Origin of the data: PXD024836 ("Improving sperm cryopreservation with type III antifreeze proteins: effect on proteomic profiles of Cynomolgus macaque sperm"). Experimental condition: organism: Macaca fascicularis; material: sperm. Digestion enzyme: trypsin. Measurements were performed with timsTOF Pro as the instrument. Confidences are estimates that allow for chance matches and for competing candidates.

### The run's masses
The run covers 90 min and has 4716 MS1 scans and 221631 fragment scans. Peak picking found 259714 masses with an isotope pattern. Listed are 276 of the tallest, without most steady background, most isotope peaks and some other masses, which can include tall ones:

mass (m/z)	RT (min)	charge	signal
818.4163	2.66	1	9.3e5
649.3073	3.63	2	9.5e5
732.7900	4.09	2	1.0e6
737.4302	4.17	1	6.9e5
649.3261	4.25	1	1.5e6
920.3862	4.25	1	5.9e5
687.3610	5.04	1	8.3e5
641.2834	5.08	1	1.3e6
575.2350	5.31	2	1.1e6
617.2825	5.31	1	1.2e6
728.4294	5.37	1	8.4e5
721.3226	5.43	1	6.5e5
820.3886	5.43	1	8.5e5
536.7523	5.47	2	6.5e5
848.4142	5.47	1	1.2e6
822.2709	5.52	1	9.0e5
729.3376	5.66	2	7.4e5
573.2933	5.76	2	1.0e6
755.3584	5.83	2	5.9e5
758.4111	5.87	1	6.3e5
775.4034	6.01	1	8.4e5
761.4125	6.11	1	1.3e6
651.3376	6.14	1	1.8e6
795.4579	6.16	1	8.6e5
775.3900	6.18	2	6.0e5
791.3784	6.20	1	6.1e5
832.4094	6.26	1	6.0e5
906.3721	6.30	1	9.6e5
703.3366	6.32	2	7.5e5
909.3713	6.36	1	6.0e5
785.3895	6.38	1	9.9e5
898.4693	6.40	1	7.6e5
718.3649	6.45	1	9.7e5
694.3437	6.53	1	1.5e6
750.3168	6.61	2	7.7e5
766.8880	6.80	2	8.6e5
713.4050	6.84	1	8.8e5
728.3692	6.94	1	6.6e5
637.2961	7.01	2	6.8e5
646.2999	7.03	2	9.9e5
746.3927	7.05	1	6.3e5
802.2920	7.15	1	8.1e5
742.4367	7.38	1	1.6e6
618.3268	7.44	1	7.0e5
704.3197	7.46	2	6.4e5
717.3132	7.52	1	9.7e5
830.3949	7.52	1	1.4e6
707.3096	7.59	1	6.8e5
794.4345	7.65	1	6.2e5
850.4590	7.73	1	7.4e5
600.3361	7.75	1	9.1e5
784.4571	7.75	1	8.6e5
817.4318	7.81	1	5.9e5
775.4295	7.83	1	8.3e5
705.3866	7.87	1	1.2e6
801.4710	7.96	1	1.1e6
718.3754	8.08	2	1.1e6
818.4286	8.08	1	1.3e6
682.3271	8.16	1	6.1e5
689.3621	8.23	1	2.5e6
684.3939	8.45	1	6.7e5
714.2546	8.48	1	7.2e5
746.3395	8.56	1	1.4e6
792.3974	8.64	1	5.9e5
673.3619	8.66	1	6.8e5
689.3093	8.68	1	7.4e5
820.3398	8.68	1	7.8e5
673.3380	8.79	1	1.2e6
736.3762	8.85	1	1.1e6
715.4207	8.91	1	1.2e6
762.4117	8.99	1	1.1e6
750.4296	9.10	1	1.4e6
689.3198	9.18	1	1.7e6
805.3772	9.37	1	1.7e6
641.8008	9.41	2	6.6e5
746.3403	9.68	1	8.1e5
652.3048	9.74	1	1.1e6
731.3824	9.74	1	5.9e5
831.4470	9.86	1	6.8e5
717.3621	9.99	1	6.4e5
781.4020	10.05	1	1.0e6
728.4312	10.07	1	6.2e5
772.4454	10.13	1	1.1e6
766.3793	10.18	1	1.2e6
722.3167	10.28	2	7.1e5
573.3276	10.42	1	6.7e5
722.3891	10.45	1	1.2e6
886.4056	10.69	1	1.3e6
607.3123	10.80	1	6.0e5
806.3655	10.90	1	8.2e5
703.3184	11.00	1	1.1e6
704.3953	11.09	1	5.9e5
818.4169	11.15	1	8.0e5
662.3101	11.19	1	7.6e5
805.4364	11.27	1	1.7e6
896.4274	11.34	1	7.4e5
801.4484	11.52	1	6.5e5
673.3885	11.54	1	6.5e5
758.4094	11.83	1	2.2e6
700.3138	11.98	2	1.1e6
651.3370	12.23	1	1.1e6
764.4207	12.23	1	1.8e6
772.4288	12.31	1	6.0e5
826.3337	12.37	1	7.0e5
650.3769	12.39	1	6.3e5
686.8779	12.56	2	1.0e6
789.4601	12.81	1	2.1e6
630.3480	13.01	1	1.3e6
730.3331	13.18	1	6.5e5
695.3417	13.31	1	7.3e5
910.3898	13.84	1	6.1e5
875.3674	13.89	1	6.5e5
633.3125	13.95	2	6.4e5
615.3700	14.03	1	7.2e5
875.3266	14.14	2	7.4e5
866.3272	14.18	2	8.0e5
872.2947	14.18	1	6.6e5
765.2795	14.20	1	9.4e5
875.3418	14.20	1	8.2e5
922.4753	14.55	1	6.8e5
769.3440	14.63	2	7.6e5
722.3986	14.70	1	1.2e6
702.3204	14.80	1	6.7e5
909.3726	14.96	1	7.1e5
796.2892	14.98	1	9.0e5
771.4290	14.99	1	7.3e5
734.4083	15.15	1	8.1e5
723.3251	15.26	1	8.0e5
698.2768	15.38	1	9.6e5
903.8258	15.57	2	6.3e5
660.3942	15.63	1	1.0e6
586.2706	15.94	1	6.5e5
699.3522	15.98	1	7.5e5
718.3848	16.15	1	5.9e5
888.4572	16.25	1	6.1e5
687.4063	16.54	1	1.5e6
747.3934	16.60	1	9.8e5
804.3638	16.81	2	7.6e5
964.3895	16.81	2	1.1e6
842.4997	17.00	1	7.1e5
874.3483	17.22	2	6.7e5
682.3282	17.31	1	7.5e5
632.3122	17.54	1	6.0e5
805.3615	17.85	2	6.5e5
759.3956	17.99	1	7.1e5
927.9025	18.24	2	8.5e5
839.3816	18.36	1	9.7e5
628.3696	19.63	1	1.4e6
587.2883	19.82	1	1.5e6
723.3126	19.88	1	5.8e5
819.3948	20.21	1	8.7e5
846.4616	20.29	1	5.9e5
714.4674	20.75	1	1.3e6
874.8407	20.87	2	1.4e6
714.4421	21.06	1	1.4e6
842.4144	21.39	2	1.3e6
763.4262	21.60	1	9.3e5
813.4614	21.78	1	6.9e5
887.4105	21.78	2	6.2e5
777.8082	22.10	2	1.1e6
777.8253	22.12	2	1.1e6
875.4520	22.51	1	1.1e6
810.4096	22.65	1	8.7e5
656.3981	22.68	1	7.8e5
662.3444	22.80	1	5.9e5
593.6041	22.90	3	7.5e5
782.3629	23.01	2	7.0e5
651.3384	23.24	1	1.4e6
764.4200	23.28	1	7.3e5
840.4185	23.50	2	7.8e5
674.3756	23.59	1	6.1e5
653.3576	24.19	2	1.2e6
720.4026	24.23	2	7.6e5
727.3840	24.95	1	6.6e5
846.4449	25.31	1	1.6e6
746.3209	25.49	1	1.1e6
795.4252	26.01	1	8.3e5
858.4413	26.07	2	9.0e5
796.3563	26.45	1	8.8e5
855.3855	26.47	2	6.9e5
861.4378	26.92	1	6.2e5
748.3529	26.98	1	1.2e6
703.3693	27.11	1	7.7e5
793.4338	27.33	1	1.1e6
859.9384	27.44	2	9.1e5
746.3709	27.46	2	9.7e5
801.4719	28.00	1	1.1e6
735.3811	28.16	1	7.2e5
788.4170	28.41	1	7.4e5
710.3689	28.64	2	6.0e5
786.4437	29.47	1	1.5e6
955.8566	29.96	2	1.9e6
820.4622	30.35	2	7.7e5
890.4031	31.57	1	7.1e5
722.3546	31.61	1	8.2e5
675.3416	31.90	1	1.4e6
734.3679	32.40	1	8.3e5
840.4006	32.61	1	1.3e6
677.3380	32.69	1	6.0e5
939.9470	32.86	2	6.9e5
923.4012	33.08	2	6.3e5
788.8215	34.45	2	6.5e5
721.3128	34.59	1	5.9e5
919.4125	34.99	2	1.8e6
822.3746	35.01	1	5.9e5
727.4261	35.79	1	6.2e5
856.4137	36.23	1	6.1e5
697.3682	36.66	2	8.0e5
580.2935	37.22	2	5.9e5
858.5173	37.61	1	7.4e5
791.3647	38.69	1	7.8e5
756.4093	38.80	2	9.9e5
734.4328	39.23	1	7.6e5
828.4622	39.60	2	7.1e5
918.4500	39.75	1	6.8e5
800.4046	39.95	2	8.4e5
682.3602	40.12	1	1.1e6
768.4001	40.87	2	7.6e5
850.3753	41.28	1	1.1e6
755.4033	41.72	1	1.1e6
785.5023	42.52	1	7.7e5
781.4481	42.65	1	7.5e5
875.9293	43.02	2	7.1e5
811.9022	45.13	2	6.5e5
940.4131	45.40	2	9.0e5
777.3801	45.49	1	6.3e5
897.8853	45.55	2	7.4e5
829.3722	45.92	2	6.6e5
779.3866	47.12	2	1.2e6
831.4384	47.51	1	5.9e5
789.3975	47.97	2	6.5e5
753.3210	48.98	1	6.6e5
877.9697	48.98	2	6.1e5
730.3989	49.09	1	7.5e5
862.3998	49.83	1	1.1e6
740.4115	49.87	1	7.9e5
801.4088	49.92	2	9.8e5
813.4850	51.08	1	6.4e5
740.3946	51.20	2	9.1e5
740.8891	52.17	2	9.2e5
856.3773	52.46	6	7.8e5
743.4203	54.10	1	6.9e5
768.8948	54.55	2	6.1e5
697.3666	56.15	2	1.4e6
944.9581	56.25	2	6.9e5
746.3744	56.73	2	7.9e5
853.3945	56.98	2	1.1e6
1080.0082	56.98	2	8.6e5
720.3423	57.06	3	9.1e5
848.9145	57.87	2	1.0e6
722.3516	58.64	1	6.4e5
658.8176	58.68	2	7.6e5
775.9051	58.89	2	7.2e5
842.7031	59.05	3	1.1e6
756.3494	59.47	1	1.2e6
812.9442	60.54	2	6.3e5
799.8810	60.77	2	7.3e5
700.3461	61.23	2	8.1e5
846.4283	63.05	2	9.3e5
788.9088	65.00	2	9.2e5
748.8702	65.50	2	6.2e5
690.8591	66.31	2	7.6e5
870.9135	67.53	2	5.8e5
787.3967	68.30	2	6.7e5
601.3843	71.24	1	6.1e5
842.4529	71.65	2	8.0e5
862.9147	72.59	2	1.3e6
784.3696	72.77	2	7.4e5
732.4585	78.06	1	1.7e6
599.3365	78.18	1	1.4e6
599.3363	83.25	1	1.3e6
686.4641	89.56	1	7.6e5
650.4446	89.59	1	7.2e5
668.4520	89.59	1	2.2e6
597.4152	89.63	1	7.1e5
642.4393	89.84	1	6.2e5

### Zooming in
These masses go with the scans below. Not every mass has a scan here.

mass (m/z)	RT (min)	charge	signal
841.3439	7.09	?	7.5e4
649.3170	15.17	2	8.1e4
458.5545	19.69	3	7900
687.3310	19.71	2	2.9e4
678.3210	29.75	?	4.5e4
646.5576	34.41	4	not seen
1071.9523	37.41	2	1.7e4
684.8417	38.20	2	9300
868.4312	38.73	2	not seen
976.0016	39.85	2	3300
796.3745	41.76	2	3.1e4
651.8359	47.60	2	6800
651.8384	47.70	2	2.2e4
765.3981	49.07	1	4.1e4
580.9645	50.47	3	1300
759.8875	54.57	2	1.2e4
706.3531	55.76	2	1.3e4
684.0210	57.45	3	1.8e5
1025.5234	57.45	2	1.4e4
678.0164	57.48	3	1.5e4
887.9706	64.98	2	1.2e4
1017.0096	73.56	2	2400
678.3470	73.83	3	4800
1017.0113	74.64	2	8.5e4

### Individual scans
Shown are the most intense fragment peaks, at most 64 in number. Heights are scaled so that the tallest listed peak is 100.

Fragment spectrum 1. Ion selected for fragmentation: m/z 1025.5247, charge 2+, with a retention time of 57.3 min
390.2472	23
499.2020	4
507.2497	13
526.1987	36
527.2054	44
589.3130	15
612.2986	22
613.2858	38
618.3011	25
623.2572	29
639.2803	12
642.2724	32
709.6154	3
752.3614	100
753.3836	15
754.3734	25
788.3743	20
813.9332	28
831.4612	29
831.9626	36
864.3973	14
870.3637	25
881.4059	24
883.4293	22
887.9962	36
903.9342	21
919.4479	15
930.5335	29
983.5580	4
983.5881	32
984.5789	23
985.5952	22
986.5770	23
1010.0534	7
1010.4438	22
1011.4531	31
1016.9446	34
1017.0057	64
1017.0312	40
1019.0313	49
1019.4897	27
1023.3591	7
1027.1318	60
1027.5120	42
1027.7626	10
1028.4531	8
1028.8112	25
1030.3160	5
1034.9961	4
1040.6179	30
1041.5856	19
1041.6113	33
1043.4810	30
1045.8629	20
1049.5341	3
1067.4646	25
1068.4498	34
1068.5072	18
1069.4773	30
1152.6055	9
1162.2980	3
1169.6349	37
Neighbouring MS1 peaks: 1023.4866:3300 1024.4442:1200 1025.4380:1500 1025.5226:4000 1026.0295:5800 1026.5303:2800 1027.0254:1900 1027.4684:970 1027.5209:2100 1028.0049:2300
Peak identities: 983.5881: y_9, 1169.6349: y_11, 831.4612: y_15++, 887.9962: y_16++, 526.1987: b_4, 639.2803: b_5, 752.3614: b_6, 881.4059: b_7, 1010.4438: b_8, 1067.4646: b_9, 1152.6055: y_11-NH3, 1017.0057: p-NH3++, 831.9626: y_15++ isotope
Best candidate: C[Carbamidomethyl]DLHLLEEGPPVTTVLTR
P(correct): 90%

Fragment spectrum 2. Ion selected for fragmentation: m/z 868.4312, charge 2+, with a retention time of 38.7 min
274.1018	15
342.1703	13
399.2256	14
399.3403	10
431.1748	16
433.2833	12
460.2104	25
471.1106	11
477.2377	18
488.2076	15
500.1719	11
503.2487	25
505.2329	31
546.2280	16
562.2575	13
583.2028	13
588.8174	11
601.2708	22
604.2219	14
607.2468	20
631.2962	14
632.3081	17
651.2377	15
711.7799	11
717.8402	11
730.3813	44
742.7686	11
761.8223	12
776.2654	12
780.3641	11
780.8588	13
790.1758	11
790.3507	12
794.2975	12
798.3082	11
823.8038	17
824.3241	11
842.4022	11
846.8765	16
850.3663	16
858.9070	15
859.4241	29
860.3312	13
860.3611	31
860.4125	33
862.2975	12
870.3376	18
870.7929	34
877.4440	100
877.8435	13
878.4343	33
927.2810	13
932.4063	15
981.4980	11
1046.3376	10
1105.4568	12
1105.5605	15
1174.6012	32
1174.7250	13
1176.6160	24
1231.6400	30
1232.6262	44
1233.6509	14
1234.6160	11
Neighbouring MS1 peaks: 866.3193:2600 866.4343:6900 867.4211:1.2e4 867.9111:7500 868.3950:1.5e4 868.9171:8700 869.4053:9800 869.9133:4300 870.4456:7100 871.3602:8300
Peak identities: 503.2487: y_4, 730.3813: y_6, 877.4440: y_7, 1174.6012: y_10, 1231.6400: y_11, 342.1703: b_4, 505.2329: b_5, 562.2575: b_6, 859.4241: b_9, 1105.5605: b_11, 1233.6509: b_12, 860.4125: y_7-NH3, 488.2076: b_5-NH3, 842.4022: b_9-NH3
Best candidate: LGGNYGPTVFVQQEAR
P(correct): 90%

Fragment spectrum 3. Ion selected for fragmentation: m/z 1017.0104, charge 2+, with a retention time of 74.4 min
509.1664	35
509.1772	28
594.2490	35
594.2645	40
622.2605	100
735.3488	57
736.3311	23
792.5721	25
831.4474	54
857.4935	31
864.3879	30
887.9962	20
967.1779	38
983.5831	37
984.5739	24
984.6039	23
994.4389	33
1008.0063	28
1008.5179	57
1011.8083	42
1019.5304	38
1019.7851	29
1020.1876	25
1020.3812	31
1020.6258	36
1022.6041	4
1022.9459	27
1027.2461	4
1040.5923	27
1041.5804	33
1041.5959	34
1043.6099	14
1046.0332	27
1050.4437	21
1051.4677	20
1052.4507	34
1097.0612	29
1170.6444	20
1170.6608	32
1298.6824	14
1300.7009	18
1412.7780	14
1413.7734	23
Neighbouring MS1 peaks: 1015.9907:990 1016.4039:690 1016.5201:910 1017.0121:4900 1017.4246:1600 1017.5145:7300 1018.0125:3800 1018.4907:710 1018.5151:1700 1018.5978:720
Peak identities: 983.5831: y_9, 1040.5923: y_10, 1298.6824: y_12, 831.4474: y_15++, 887.9962: y_16++, 509.1772: b_4, 622.2605: b_5, 735.3488: b_6, 864.3879: b_7, 1050.4437: b_9, 1022.6041: y_10-H2O, 594.2645: a_5, 1008.0063: p-H2O++, 1008.5179: p-NH3++, 1041.5959: y_10 isotope
Best candidate: C[Pyro-carbamidomethyl]DLHLLEEGPPVTTVLTR
P(correct): 40%

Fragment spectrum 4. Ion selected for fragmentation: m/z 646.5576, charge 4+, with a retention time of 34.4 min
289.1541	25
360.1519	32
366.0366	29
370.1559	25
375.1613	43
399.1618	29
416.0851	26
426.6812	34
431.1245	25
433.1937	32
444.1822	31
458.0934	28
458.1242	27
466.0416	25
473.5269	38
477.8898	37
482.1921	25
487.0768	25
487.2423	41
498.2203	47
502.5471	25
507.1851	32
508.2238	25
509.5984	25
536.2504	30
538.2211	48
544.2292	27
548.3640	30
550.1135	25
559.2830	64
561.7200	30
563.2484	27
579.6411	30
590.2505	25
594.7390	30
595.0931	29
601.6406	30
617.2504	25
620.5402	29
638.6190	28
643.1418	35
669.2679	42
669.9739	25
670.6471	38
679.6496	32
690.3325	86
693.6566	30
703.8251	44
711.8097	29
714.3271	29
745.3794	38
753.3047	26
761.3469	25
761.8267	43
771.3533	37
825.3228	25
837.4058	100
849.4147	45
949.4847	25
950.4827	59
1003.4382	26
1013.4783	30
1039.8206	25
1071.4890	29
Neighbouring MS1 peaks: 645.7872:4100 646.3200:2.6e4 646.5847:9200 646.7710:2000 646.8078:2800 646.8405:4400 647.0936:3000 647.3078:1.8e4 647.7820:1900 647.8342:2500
Peak identities: 690.3325: y_6, 837.4058: y_7, 950.4827: y_8, 487.2423: y_12+++, 849.4147: y_14++, 559.2830: b_5, 693.6566: b_18+++
Best candidate: AIMKDPDDHTVC[Carbamidomethyl]HLLFANQTEK
P(correct): 90%

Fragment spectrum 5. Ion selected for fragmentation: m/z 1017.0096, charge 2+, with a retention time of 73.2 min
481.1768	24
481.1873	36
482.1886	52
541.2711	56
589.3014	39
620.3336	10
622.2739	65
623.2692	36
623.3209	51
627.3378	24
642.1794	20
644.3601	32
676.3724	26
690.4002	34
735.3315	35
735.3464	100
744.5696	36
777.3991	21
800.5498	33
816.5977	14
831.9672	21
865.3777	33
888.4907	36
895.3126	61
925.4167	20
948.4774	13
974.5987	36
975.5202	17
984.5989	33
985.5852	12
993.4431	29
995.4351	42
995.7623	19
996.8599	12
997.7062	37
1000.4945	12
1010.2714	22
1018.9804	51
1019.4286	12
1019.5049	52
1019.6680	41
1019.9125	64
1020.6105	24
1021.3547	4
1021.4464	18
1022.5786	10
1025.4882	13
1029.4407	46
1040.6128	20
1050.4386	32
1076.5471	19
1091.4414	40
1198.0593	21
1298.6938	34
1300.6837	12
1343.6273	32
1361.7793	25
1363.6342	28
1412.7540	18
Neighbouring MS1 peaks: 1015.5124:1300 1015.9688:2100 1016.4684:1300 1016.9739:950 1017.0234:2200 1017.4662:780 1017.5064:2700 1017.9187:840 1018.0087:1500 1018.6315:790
Peak identities: 1040.6128: y_10, 1298.6938: y_12, 622.2739: b_5, 735.3464: b_6, 993.4431: b_8, 1050.4386: b_9, 1343.6273: b_12
Best candidate: C[Pyro-carbamidomethyl]DLHLLEEGPPVTTVLTR
P(correct): 35%

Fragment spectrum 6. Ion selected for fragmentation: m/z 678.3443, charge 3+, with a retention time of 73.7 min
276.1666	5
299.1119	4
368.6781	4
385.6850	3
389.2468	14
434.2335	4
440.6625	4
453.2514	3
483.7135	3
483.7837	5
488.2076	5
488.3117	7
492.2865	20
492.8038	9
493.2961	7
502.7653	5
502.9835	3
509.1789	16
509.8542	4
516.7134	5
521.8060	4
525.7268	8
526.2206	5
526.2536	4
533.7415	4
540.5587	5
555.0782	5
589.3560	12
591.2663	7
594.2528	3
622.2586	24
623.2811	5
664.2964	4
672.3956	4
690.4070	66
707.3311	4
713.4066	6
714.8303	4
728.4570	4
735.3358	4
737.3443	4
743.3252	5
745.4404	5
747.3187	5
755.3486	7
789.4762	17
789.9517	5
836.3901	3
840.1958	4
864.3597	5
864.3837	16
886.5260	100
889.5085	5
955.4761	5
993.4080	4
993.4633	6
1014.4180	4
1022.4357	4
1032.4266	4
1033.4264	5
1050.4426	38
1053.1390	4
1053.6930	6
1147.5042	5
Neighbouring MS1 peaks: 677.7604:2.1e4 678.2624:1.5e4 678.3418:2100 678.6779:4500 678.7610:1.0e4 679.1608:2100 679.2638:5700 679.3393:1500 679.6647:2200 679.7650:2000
Relative to scan 1, the neutral mass is about 17.02 Da lighter. Shifted by that mass: that scan's b_4 to 509.1789, b_5 to 622.2586, b_6 to 735.3358, b_7 to 864.3837, b_9 to 1050.4426.
Peak identities: 276.1666: y_2, 389.2468: y_3, 488.3117: y_4, 589.3560: y_5, 690.4070: y_6, 789.4762: y_7, 886.5260: y_8, 492.2865: y_9++, 509.1789: b_4, 622.2586: b_5, 735.3358: b_6, 864.3837: b_7, 1050.4426: b_9, 525.7268: b_9++, 1147.5042: b_10, 672.3956: y_6-H2O, 483.7837: y_9-NH3++, 488.2076: b_8-H2O++, 1032.4266: b_9-H2O, 516.7134: b_9-H2O++, 836.3901: a_7, 1033.4264: b_9-H2O isotope
Best candidate: C[Pyro-carbamidomethyl]DLHLLEEGPPVTTVLTR
P(correct): 70%

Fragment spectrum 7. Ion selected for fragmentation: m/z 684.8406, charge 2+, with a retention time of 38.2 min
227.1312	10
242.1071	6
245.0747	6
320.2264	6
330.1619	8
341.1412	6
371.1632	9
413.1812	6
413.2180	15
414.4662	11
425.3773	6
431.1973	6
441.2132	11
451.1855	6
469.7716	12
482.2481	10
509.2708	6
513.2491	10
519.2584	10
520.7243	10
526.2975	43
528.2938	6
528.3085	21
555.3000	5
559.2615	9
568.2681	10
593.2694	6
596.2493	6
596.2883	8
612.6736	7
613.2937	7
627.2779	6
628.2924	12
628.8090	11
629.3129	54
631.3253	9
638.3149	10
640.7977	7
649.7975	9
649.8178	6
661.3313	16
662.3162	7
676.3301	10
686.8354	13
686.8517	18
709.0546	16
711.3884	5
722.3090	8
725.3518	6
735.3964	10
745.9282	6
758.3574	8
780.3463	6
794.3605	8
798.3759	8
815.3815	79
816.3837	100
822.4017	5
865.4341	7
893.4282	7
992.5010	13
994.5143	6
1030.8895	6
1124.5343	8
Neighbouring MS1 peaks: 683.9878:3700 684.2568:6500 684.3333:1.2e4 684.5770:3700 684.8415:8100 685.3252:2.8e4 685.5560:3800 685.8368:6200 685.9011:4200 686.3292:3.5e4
Peak identities: 629.3129: y_5, 758.3574: y_6, 815.3815: y_7, 1124.5343: y_10, 628.2924: y_11++, 441.2132: b_4, 371.1632: y_6-NH3++, 413.2180: a_4, 676.3301: p-NH3++
Best candidate: IMN[Ammonia-loss]VIGEPIDER
P(correct): 35%

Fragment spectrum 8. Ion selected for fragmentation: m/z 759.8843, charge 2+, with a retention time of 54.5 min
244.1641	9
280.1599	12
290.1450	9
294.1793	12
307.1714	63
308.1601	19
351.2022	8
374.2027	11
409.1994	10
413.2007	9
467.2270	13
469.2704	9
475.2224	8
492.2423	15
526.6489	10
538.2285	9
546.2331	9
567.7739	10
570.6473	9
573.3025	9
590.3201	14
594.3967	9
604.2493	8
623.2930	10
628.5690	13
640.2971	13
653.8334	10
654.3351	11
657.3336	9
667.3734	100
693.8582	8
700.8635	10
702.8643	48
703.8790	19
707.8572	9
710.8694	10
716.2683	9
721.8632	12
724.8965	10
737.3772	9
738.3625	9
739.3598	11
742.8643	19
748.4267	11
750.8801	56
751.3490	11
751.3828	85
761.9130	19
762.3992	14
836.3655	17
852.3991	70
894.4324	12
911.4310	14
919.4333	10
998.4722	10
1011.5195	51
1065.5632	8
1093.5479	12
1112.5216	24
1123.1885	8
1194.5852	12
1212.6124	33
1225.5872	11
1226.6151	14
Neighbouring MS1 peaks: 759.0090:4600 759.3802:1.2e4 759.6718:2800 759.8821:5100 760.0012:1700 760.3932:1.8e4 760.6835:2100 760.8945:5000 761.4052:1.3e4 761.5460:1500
Peak identities: 294.1793: y_2, 667.3734: y_5, 911.4310: y_7, 1093.5479: y_9, 1194.5852: y_10, 654.3351: y_11++, 702.8643: y_12++, 737.3772: b_7, 852.3991: b_8, 1112.5216: b_10, 1225.5872: b_11, 894.4324: y_7-NH3, 693.8582: y_12-H2O++, 307.1714: b_3-H2O, 308.1601: b_3-NH3, 409.1994: b_4-NH3, 492.2423: b_5-NH3, 590.3201: b_6-H2O, 750.8801: p-H2O++, 751.3828: p-NH3++, 374.2027: PYL internal, 413.2007: TT[Dehydrated]VE internal
Best candidate: NPLTT[Dehydrated]VEDPYLFK
P(correct): 85%

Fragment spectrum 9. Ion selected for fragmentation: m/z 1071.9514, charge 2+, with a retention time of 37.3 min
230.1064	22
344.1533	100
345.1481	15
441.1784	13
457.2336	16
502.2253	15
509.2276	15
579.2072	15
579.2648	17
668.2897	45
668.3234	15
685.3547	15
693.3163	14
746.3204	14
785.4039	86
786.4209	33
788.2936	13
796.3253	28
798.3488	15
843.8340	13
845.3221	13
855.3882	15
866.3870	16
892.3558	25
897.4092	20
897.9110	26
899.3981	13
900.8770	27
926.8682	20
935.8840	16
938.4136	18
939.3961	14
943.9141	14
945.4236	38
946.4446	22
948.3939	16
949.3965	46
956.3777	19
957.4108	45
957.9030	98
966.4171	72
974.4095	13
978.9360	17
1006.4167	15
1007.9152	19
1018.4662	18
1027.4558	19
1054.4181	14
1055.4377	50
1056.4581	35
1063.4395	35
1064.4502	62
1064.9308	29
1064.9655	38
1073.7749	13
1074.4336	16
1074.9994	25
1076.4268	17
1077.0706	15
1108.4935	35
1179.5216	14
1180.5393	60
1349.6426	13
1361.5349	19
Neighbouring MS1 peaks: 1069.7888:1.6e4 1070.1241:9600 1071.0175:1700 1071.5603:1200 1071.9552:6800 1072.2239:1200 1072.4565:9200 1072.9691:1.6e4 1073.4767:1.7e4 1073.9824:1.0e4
Peak identities: 230.1064: y_2, 344.1533: y_3, 457.2336: y_4, 685.3547: y_6, 668.2897: b_6, 956.3777: b_8, 1055.4377: b_9, 843.8340: b_14++, 957.4108: b_16++, 668.3234: y_6-NH3, 948.3939: b_16-H2O++, 1027.4558: a_9, 1063.4395: p-NH3++
Best candidate: SHSENLC[Carbamidomethyl]QVDC[Carbamidomethyl]QDLLNPN
P(correct): 85%

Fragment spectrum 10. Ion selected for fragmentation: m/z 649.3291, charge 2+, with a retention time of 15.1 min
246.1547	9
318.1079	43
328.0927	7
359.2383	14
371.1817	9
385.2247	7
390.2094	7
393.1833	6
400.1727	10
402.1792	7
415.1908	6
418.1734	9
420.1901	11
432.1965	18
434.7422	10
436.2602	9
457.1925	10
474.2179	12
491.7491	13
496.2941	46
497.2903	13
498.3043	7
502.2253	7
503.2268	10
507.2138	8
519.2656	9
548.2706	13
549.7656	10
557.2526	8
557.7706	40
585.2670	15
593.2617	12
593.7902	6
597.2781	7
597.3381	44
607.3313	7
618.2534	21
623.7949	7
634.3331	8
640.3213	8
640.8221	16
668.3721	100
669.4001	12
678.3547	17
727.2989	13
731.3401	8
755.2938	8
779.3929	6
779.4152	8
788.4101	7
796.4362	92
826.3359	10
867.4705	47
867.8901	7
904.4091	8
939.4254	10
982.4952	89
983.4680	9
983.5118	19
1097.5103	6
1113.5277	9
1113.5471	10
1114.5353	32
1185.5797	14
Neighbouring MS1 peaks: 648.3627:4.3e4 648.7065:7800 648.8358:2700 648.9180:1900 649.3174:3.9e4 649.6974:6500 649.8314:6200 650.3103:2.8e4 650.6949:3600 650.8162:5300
Peak identities: 246.1547: y_2, 359.2383: y_3, 496.2941: y_4, 597.3381: y_5, 668.3721: y_6, 796.4362: y_7, 867.4705: y_8, 982.4952: y_9, 491.7491: y_9++, 1113.5471: y_10, 502.2253: b_5, 939.4254: b_9, 779.4152: y_7-NH3, 390.2094: y_7-NH3++, 548.2706: y_10-H2O++, 640.3213: p-H2O++, 640.8221: p-NH3++, 318.1079: AMD internal
Best candidate: LAMDAQATHLAR
P(correct): 99%

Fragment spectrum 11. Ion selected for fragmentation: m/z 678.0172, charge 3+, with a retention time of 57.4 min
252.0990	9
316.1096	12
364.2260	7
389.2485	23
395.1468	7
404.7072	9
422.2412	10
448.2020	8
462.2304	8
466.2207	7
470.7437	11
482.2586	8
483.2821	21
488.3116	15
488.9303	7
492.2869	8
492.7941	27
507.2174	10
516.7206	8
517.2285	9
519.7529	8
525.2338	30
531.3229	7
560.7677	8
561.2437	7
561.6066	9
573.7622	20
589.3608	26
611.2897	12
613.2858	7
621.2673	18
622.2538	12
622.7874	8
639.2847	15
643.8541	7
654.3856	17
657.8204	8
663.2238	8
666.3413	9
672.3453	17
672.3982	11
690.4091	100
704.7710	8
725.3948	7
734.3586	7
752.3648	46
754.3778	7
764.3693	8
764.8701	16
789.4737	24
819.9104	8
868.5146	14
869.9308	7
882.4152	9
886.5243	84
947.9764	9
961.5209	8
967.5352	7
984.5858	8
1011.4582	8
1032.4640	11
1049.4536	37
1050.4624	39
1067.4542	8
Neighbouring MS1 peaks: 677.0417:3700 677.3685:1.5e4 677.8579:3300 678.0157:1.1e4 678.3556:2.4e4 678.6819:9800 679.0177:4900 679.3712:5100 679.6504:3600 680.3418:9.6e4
Peak identities: 389.2485: y_3, 488.3116: y_4, 589.3608: y_5, 690.4091: y_6, 789.4737: y_7, 886.5243: y_8, 492.2869: y_9++, 639.2847: b_5, 752.3648: b_6, 1049.4536: b_9, 525.2338: b_9++, 573.7622: b_10++, 672.3982: y_6-H2O, 868.5146: y_8-H2O, 483.2821: y_9-H2O++, 621.2673: b_5-H2O, 734.3586: b_6-H2O, 613.2858: b_11-H2O++, 869.9308: b_16-H2O++, 611.2897: a_5, 672.3453: p-NH3+++, 1050.4624: b_9 isotope
Best candidate: C[Carbamidomethyl]DLHLLEE[Dehydrated]GPPVTTVLTR
P(correct): 45%
Runners-up: C[Carbamidomethyl]DLHLLE[Dehydrated]EGPPVTTVLTR 45%
These differ only in where the modification sits.

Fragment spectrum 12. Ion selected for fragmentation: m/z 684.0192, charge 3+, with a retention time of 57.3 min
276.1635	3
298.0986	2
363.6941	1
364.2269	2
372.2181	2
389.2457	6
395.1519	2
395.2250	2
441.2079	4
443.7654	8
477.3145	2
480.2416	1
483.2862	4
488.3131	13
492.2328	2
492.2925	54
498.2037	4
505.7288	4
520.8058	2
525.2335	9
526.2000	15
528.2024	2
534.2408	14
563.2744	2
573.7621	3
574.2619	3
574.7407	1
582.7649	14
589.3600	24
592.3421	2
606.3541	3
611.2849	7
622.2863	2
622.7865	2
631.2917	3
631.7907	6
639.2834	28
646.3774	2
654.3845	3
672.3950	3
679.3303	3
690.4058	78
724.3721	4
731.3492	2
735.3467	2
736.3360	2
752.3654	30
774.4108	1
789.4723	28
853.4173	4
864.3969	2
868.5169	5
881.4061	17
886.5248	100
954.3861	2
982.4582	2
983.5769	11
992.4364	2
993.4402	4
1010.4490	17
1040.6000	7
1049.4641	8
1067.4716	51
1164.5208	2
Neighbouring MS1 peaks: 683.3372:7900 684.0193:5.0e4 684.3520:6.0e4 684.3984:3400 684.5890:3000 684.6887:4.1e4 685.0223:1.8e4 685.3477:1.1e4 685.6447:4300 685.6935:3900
Same neutral mass as scan 1, in a different charge state and at about the same time. Recurring here: scan 1's b_4, b_5, b_6, b_7, b_8, b_9 and y_9.
Peak identities: 276.1635: y_2, 389.2457: y_3, 488.3131: y_4, 589.3600: y_5, 690.4058: y_6, 789.4723: y_7, 886.5248: y_8, 443.7654: y_8++, 983.5769: y_9, 492.2925: y_9++, 1040.6000: y_10, 520.8058: y_10++, 526.2000: b_4, 639.2834: b_5, 752.3654: b_6, 881.4061: b_7, 441.2079: b_7++, 1010.4490: b_8, 505.7288: b_8++, 1067.4716: b_9, 534.2408: b_9++, 1164.5208: b_10, 582.7649: b_10++, 631.2917: b_11++, 731.3492: b_13++, 372.2181: y_3-NH3, 672.3950: y_6-H2O, 868.5169: y_8-H2O, 483.2862: y_9-H2O++, 992.4364: b_8-H2O, 1049.4641: b_9-H2O, 525.2335: b_9-H2O++, 573.7621: b_10-H2O++, 622.2863: b_11-H2O++, 498.2037: a_4, 724.3721: a_6, 853.4173: a_7, 982.4582: a_8, 395.2250: PPVT internal, 477.3145: LHLL internal, 574.2619: b_10-H2O++ isotope, 622.7865: b_11-H2O++ isotope
Best candidate: C[Carbamidomethyl]DLHLLEEGPPVTTVLTR
P(correct): 99%

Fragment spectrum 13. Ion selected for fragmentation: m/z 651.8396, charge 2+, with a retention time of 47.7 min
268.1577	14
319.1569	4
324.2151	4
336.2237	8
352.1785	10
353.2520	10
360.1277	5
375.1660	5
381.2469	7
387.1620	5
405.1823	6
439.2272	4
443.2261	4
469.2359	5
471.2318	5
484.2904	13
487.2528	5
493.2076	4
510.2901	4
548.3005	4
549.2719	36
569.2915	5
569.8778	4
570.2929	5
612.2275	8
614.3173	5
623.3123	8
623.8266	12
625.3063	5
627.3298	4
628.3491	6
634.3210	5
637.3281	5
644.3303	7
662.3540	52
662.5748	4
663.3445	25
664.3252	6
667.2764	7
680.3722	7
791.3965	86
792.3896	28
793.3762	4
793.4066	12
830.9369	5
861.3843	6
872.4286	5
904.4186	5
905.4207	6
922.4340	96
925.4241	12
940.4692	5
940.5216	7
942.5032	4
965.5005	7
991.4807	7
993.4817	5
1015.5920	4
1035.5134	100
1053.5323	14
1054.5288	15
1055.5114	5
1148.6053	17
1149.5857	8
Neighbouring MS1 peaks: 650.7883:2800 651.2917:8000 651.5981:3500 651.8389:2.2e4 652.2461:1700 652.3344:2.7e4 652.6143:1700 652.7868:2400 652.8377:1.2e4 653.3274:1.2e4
Peak identities: -
Best candidate: unassigned

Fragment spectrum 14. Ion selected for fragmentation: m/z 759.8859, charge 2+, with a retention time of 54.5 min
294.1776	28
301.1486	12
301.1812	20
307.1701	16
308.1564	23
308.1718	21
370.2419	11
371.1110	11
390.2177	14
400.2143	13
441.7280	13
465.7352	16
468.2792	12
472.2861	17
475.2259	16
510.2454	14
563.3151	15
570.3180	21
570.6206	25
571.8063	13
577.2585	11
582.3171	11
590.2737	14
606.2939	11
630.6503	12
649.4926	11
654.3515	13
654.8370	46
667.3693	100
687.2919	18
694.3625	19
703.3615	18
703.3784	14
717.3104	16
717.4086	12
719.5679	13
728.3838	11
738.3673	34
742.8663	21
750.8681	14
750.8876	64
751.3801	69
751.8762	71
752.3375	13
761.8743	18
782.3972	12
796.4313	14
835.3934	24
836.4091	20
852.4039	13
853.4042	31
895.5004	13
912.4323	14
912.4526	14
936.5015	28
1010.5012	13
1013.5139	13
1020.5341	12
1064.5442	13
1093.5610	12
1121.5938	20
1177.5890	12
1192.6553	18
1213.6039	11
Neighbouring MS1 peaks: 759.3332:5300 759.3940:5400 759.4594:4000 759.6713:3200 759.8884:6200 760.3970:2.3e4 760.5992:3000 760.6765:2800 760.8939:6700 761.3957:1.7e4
Peak identities: 294.1776: y_2, 570.3180: y_4, 667.3693: y_5, 782.3972: y_6, 1010.5012: y_8, 1093.5610: y_9, 654.3515: y_11++, 852.4039: b_8, 1177.5890: y_10-NH3, 694.3625: y_12-NH3++, 307.1701: b_3-H2O, 308.1564: b_3-NH3, 835.3934: b_8-NH3, 750.8876: p-H2O++, 751.3801: p-NH3++, 751.8762: p-NH3++ isotope
Best candidate: NPLTT[Dehydrated]VEDPYLFK
P(correct): 40%
Runners-up: NPLT[Dehydrated]TVEDPYLFK 40%
These differ only in where the modification sits.

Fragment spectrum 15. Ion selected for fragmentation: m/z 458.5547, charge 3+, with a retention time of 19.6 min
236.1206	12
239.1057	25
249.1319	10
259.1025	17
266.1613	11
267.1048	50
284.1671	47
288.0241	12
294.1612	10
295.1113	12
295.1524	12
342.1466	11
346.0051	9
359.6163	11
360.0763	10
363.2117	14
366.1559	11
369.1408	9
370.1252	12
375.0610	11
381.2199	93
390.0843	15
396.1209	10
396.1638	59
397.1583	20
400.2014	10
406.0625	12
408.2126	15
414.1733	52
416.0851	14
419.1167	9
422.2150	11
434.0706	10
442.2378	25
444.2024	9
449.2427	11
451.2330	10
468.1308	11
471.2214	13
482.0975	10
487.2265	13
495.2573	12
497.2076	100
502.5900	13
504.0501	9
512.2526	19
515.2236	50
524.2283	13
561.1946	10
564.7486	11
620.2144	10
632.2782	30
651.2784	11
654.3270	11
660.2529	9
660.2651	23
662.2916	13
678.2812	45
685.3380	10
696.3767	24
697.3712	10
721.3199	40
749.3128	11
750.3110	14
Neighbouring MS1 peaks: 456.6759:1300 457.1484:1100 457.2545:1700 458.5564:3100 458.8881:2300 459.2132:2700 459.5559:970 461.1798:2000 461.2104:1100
Peak identities: 284.1671: y_2, 381.2199: y_3, 512.2526: y_4, 696.3767: y_6, 267.1048: b_2, 414.1733: b_3, 515.2236: b_4, 678.2812: b_5, 749.3128: b_6, 363.2117: y_3-H2O, 396.1638: b_3-H2O, 497.2076: b_4-H2O, 660.2651: b_5-H2O, 366.1559: b_6-H2O++, 487.2265: a_4, 721.3199: a_6
Best candidate: HEFTYALMPHK
P(correct): 99%

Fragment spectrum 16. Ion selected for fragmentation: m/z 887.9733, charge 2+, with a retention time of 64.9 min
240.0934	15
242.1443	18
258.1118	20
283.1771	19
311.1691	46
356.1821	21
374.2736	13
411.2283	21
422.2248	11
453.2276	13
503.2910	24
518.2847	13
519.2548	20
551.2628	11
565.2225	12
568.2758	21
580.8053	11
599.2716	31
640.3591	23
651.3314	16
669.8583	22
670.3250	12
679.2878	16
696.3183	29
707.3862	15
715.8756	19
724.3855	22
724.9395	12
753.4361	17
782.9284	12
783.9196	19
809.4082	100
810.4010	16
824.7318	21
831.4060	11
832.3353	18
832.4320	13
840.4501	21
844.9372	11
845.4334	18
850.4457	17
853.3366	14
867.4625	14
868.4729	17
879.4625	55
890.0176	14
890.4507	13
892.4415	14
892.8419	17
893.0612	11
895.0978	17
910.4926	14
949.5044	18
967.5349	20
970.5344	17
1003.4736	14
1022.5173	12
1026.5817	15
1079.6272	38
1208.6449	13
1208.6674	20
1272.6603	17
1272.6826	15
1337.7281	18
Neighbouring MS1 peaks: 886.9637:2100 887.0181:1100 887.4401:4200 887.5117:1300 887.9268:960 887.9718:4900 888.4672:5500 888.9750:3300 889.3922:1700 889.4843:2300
Peak identities: 503.2910: y_4, 753.4361: y_6, 867.4625: y_7, 1079.6272: y_9, 1208.6674: y_10, 311.1691: b_3, 696.3183: b_6, 809.4082: b_7, 1022.5173: b_9, 1272.6603: b_11, 850.4457: y_7-NH3, 949.5044: y_8-NH3, 724.3855: y_12-NH3++, 283.1771: a_3, 879.4625: p-NH3++
Best candidate: PNVQQEIVNIHNTLR
P(correct): 99%

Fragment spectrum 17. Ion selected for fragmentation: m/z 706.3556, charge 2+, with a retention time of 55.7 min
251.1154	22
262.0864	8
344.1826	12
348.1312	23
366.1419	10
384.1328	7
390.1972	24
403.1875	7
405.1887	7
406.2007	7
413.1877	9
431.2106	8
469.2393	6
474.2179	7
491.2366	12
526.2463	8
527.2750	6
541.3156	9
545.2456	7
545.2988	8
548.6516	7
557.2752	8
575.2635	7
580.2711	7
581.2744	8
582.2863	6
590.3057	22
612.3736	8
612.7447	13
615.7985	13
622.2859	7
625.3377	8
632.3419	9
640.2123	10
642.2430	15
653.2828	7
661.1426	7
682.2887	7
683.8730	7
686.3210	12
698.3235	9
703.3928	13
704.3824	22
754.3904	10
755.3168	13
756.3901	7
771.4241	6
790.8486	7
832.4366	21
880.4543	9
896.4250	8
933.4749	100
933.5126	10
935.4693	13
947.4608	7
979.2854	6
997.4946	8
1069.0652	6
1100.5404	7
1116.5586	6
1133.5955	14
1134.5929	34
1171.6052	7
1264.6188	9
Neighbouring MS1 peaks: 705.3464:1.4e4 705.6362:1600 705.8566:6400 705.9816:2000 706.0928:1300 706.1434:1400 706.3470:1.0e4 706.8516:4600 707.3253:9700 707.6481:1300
Peak identities: 390.1972: y_3, 491.2366: y_4, 590.3057: y_5, 703.3928: y_6, 832.4366: y_7, 933.4749: y_8, 1133.5955: y_10, 366.1419: b_3, 580.2711: b_5, 474.2179: y_4-NH3, 1116.5586: y_10-NH3, 348.1312: b_3-H2O, 251.1154: a_2, 431.2106: SITE internal
Best candidate: MFSITEIVTNEK
P(correct): 99%

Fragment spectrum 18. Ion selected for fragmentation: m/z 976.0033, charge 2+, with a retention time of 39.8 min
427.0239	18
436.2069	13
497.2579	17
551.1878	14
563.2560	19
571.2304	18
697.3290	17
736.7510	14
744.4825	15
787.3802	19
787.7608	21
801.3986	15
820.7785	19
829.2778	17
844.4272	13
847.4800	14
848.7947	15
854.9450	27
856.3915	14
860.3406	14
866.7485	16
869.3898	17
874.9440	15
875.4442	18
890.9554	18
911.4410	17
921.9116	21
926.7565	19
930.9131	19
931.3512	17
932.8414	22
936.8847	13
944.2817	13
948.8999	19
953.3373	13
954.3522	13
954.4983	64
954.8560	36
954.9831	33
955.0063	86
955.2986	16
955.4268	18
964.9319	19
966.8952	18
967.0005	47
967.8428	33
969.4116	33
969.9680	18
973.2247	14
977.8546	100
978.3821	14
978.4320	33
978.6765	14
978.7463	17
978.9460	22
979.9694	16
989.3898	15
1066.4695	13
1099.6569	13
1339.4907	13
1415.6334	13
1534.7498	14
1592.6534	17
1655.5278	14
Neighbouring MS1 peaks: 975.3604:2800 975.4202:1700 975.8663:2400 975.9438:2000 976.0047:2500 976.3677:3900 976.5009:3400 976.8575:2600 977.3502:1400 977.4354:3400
Peak identities: 854.9450: y_15++, 1066.4695: b_9, 967.0005: p-H2O++
Best candidate: EITDQEHNVAALKQAIK[Carbamyl]
P(correct): 35%

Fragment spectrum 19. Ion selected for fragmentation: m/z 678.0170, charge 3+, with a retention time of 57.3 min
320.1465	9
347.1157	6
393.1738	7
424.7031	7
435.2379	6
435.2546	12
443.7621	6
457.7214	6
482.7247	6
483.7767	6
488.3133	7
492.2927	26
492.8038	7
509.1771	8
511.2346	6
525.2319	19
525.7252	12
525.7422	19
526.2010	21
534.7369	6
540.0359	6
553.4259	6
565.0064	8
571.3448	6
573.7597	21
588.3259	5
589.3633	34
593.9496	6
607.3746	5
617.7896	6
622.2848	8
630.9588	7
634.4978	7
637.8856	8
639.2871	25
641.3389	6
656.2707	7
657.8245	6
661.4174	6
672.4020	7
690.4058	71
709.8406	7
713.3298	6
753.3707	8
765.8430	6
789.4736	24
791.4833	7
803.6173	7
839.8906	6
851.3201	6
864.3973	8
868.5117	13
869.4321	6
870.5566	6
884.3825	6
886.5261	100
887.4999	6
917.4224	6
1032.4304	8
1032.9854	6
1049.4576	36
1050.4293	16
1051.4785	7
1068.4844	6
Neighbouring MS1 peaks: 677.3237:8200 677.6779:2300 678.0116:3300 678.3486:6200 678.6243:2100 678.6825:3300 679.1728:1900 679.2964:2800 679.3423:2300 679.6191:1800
Peak identities: 488.3133: y_4, 589.3633: y_5, 690.4058: y_6, 789.4736: y_7, 886.5261: y_8, 443.7621: y_8++, 492.2927: y_9++, 526.2010: b_4, 639.2871: b_5, 320.1465: b_5++, 1049.4576: b_9, 525.2319: b_9++, 573.7597: b_10++, 622.2848: b_11++, 571.3448: y_5-H2O, 672.4020: y_6-H2O, 868.5117: y_8-H2O, 435.2546: y_8-NH3++, 483.7767: y_9-NH3++, 713.3298: b_13-H2O++
Best candidate: C[Carbamidomethyl]DLHLLEE[Dehydrated]GPPVTTVLTR
P(correct): 20%
Runners-up: C[Carbamidomethyl]DLHLLE[Dehydrated]EGPPVTTVLTR 15%
These differ only in where the modification sits.

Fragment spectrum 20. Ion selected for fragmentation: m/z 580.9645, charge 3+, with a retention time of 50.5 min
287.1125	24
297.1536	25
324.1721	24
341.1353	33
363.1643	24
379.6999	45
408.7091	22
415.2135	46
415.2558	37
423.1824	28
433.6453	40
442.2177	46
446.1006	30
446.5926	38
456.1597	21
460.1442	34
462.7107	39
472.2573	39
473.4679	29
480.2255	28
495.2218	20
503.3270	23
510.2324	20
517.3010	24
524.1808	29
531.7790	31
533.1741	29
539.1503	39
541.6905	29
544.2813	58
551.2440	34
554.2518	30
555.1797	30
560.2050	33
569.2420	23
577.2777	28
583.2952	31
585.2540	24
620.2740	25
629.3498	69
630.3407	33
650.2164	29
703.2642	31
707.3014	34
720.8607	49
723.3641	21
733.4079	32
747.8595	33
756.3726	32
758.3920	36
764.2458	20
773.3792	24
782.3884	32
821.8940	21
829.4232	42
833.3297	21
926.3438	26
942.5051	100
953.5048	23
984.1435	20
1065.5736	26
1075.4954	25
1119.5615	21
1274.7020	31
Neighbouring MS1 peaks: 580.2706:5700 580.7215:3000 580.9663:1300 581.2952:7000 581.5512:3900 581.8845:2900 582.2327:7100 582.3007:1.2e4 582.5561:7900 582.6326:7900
Peak identities: 629.3498: y_5, 758.3920: y_6, 379.6999: y_6++, 829.4232: y_7, 415.2135: y_7++, 942.5051: y_8, 585.2540: b_6, 442.2177: y_3-NH3, 324.1721: b_4-H2O
Best candidate: GGVQQDTILAEGLHFR
P(correct): 85%

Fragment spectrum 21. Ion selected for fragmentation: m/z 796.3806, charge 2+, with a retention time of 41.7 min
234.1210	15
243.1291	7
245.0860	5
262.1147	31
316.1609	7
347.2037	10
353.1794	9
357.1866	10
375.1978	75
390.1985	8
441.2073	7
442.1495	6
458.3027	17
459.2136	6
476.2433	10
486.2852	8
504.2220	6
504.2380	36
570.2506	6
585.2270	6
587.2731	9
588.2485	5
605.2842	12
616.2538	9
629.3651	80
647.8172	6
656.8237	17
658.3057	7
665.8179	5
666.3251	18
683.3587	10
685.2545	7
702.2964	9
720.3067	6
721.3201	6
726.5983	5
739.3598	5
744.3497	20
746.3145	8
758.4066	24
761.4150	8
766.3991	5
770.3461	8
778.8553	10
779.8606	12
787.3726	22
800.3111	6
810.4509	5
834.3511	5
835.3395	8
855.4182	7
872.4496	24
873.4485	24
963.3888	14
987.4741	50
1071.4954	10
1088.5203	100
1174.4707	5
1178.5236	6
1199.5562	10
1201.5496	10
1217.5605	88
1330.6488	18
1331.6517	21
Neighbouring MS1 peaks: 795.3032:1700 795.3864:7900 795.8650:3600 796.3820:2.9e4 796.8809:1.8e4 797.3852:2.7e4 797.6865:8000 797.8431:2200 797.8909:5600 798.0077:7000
Peak identities: 458.3027: y_4, 629.3651: y_6, 758.4066: y_7, 872.4496: y_8, 987.4741: y_9, 1088.5203: y_10, 1217.5605: y_11, 1330.6488: y_12, 665.8179: y_12++, 739.3598: y_13++, 262.1147: b_2, 375.1978: b_3, 504.2380: b_4, 605.2842: b_5, 720.3067: b_6, 834.3511: b_7, 963.3888: b_8, 855.4182: y_8-NH3, 1071.4954: y_10-NH3, 1199.5562: y_11-H2O, 656.8237: y_12-H2O++, 245.0860: b_2-NH3, 357.1866: b_3-H2O, 587.2731: b_5-H2O, 702.2964: b_6-H2O, 234.1210: a_2, 347.2037: a_3, 476.2433: a_4, 787.3726: p-H2O++, 243.1291: LE internal, 390.1985: FLE internal, 873.4485: y_8 isotope, 1331.6517: y_12 isotope
Best candidate: NFLETDNEGNGILR
P(correct): 90%
Runners-up: NFIETDNEGNGILR 5%
I/L variants: identical fragment masses.

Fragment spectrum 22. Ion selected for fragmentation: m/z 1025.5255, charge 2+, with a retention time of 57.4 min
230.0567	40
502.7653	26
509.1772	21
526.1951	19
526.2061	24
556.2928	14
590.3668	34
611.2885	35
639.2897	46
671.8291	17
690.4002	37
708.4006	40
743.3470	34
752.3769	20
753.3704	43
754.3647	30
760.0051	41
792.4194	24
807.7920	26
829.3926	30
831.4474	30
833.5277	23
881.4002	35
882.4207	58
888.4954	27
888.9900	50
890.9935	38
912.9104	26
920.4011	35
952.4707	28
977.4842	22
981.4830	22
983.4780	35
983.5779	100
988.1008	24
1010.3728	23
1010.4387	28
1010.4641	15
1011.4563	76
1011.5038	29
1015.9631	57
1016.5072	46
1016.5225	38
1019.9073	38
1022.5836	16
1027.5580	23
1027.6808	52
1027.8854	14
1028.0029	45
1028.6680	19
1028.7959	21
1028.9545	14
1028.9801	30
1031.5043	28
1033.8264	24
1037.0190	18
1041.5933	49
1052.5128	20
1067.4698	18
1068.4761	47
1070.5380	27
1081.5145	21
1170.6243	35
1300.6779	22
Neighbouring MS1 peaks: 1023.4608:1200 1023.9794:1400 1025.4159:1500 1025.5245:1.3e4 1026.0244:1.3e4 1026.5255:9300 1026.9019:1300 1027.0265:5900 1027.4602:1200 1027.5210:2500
Same neutral mass as scan 12, at another charge and at about the same time. Shared peaks include scan 12's b_4, b_5, b_6, b_8, b_9 and y_9.
Peak identities: 983.5779: y_9, 526.2061: b_4, 639.2897: b_5, 752.3769: b_6, 1010.4641: b_8, 1067.4698: b_9, 1022.5836: y_10-H2O, 671.8291: b_12-H2O++, 1016.5225: p-H2O++
Best candidate: C[Carbamidomethyl]DLHLLEEGPPVTTVLTR
P(correct): 90%

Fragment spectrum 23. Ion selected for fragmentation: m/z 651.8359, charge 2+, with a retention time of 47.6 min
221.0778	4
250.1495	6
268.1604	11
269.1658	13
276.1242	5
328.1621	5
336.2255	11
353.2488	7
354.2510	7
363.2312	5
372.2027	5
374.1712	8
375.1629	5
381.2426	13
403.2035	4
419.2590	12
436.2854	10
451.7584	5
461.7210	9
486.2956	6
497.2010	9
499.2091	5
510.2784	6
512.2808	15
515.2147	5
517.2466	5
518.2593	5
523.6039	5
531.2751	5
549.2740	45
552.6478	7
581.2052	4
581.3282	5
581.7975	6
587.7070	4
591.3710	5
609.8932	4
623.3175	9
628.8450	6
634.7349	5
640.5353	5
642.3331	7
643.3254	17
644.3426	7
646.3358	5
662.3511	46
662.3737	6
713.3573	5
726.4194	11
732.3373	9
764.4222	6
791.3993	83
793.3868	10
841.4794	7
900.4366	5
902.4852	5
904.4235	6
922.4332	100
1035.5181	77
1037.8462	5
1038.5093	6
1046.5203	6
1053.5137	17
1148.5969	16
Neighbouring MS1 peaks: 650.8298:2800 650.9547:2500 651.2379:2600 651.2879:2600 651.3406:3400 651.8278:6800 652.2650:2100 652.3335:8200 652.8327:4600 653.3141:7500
Peak identities: 549.2740: y_4, 662.3511: y_5, 791.3993: y_6, 922.4332: y_7, 461.7210: y_7++, 1035.5181: y_8, 518.2593: y_8++, 1148.5969: y_9, 268.1604: b_3, 381.2426: b_4, 512.2808: b_5, 403.2035: y_3-H2O, 644.3426: y_5-H2O, 904.4235: y_7-H2O, 250.1495: b_3-H2O, 363.2312: b_4-H2O, 623.3175: b_6-H2O, 353.2488: a_4, 643.3254: p-NH3++, 374.1712: LME internal, 375.1629: QT[Dehydrated]Y internal
Best candidate: GPILMELQT[Dehydrated]YR
P(correct): 85%

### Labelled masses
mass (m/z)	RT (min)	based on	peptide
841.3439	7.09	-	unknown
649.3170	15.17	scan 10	LAMDAQATHLAR
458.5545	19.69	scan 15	HEFTYALMPHK
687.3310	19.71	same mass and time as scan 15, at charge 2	HEFTYALMPHK
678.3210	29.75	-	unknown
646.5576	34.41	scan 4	AIMKDPDDHTVC[Carbamidomethyl]HLLFANQTEK
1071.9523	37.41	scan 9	SHSENLC[Carbamidomethyl]QVDC[Carbamidomethyl]QDLLNPN
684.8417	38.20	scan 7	IMN[Ammonia-loss]VIGEPIDER (only a guess)
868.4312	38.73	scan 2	LGGNYGPTVFVQQEAR
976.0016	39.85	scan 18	EITDQEHNVAALKQAIK[Carbamyl] (only a guess)
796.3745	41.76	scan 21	NFLETDNEGNGILR
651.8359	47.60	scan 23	GPILMELQT[Dehydrated]YR
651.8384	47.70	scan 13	unknown
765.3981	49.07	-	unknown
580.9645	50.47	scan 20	GGVQQDTILAEGLHFR
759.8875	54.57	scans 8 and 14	NPLTT[Dehydrated]VEDPYLFK
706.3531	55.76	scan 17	MFSITEIVTNEK
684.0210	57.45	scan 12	C[Carbamidomethyl]DLHLLEEGPPVTTVLTR
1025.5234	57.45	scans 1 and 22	C[Carbamidomethyl]DLHLLEEGPPVTTVLTR
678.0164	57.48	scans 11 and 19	C[Carbamidomethyl]DLHLLEE[Dehydrated]GPPVTTVLTR (site uncertain)
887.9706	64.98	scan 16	PNVQQEIVNIHNTLR
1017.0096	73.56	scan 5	C[Pyro-carbamidomethyl]DLHLLEEGPPVTTVLTR (only a guess)
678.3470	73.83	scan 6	C[Pyro-carbamidomethyl]DLHLLEEGPPVTTVLTR (uncertain)
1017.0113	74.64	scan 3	C[Pyro-carbamidomethyl]DLHLLEEGPPVTTVLTR (only a guess)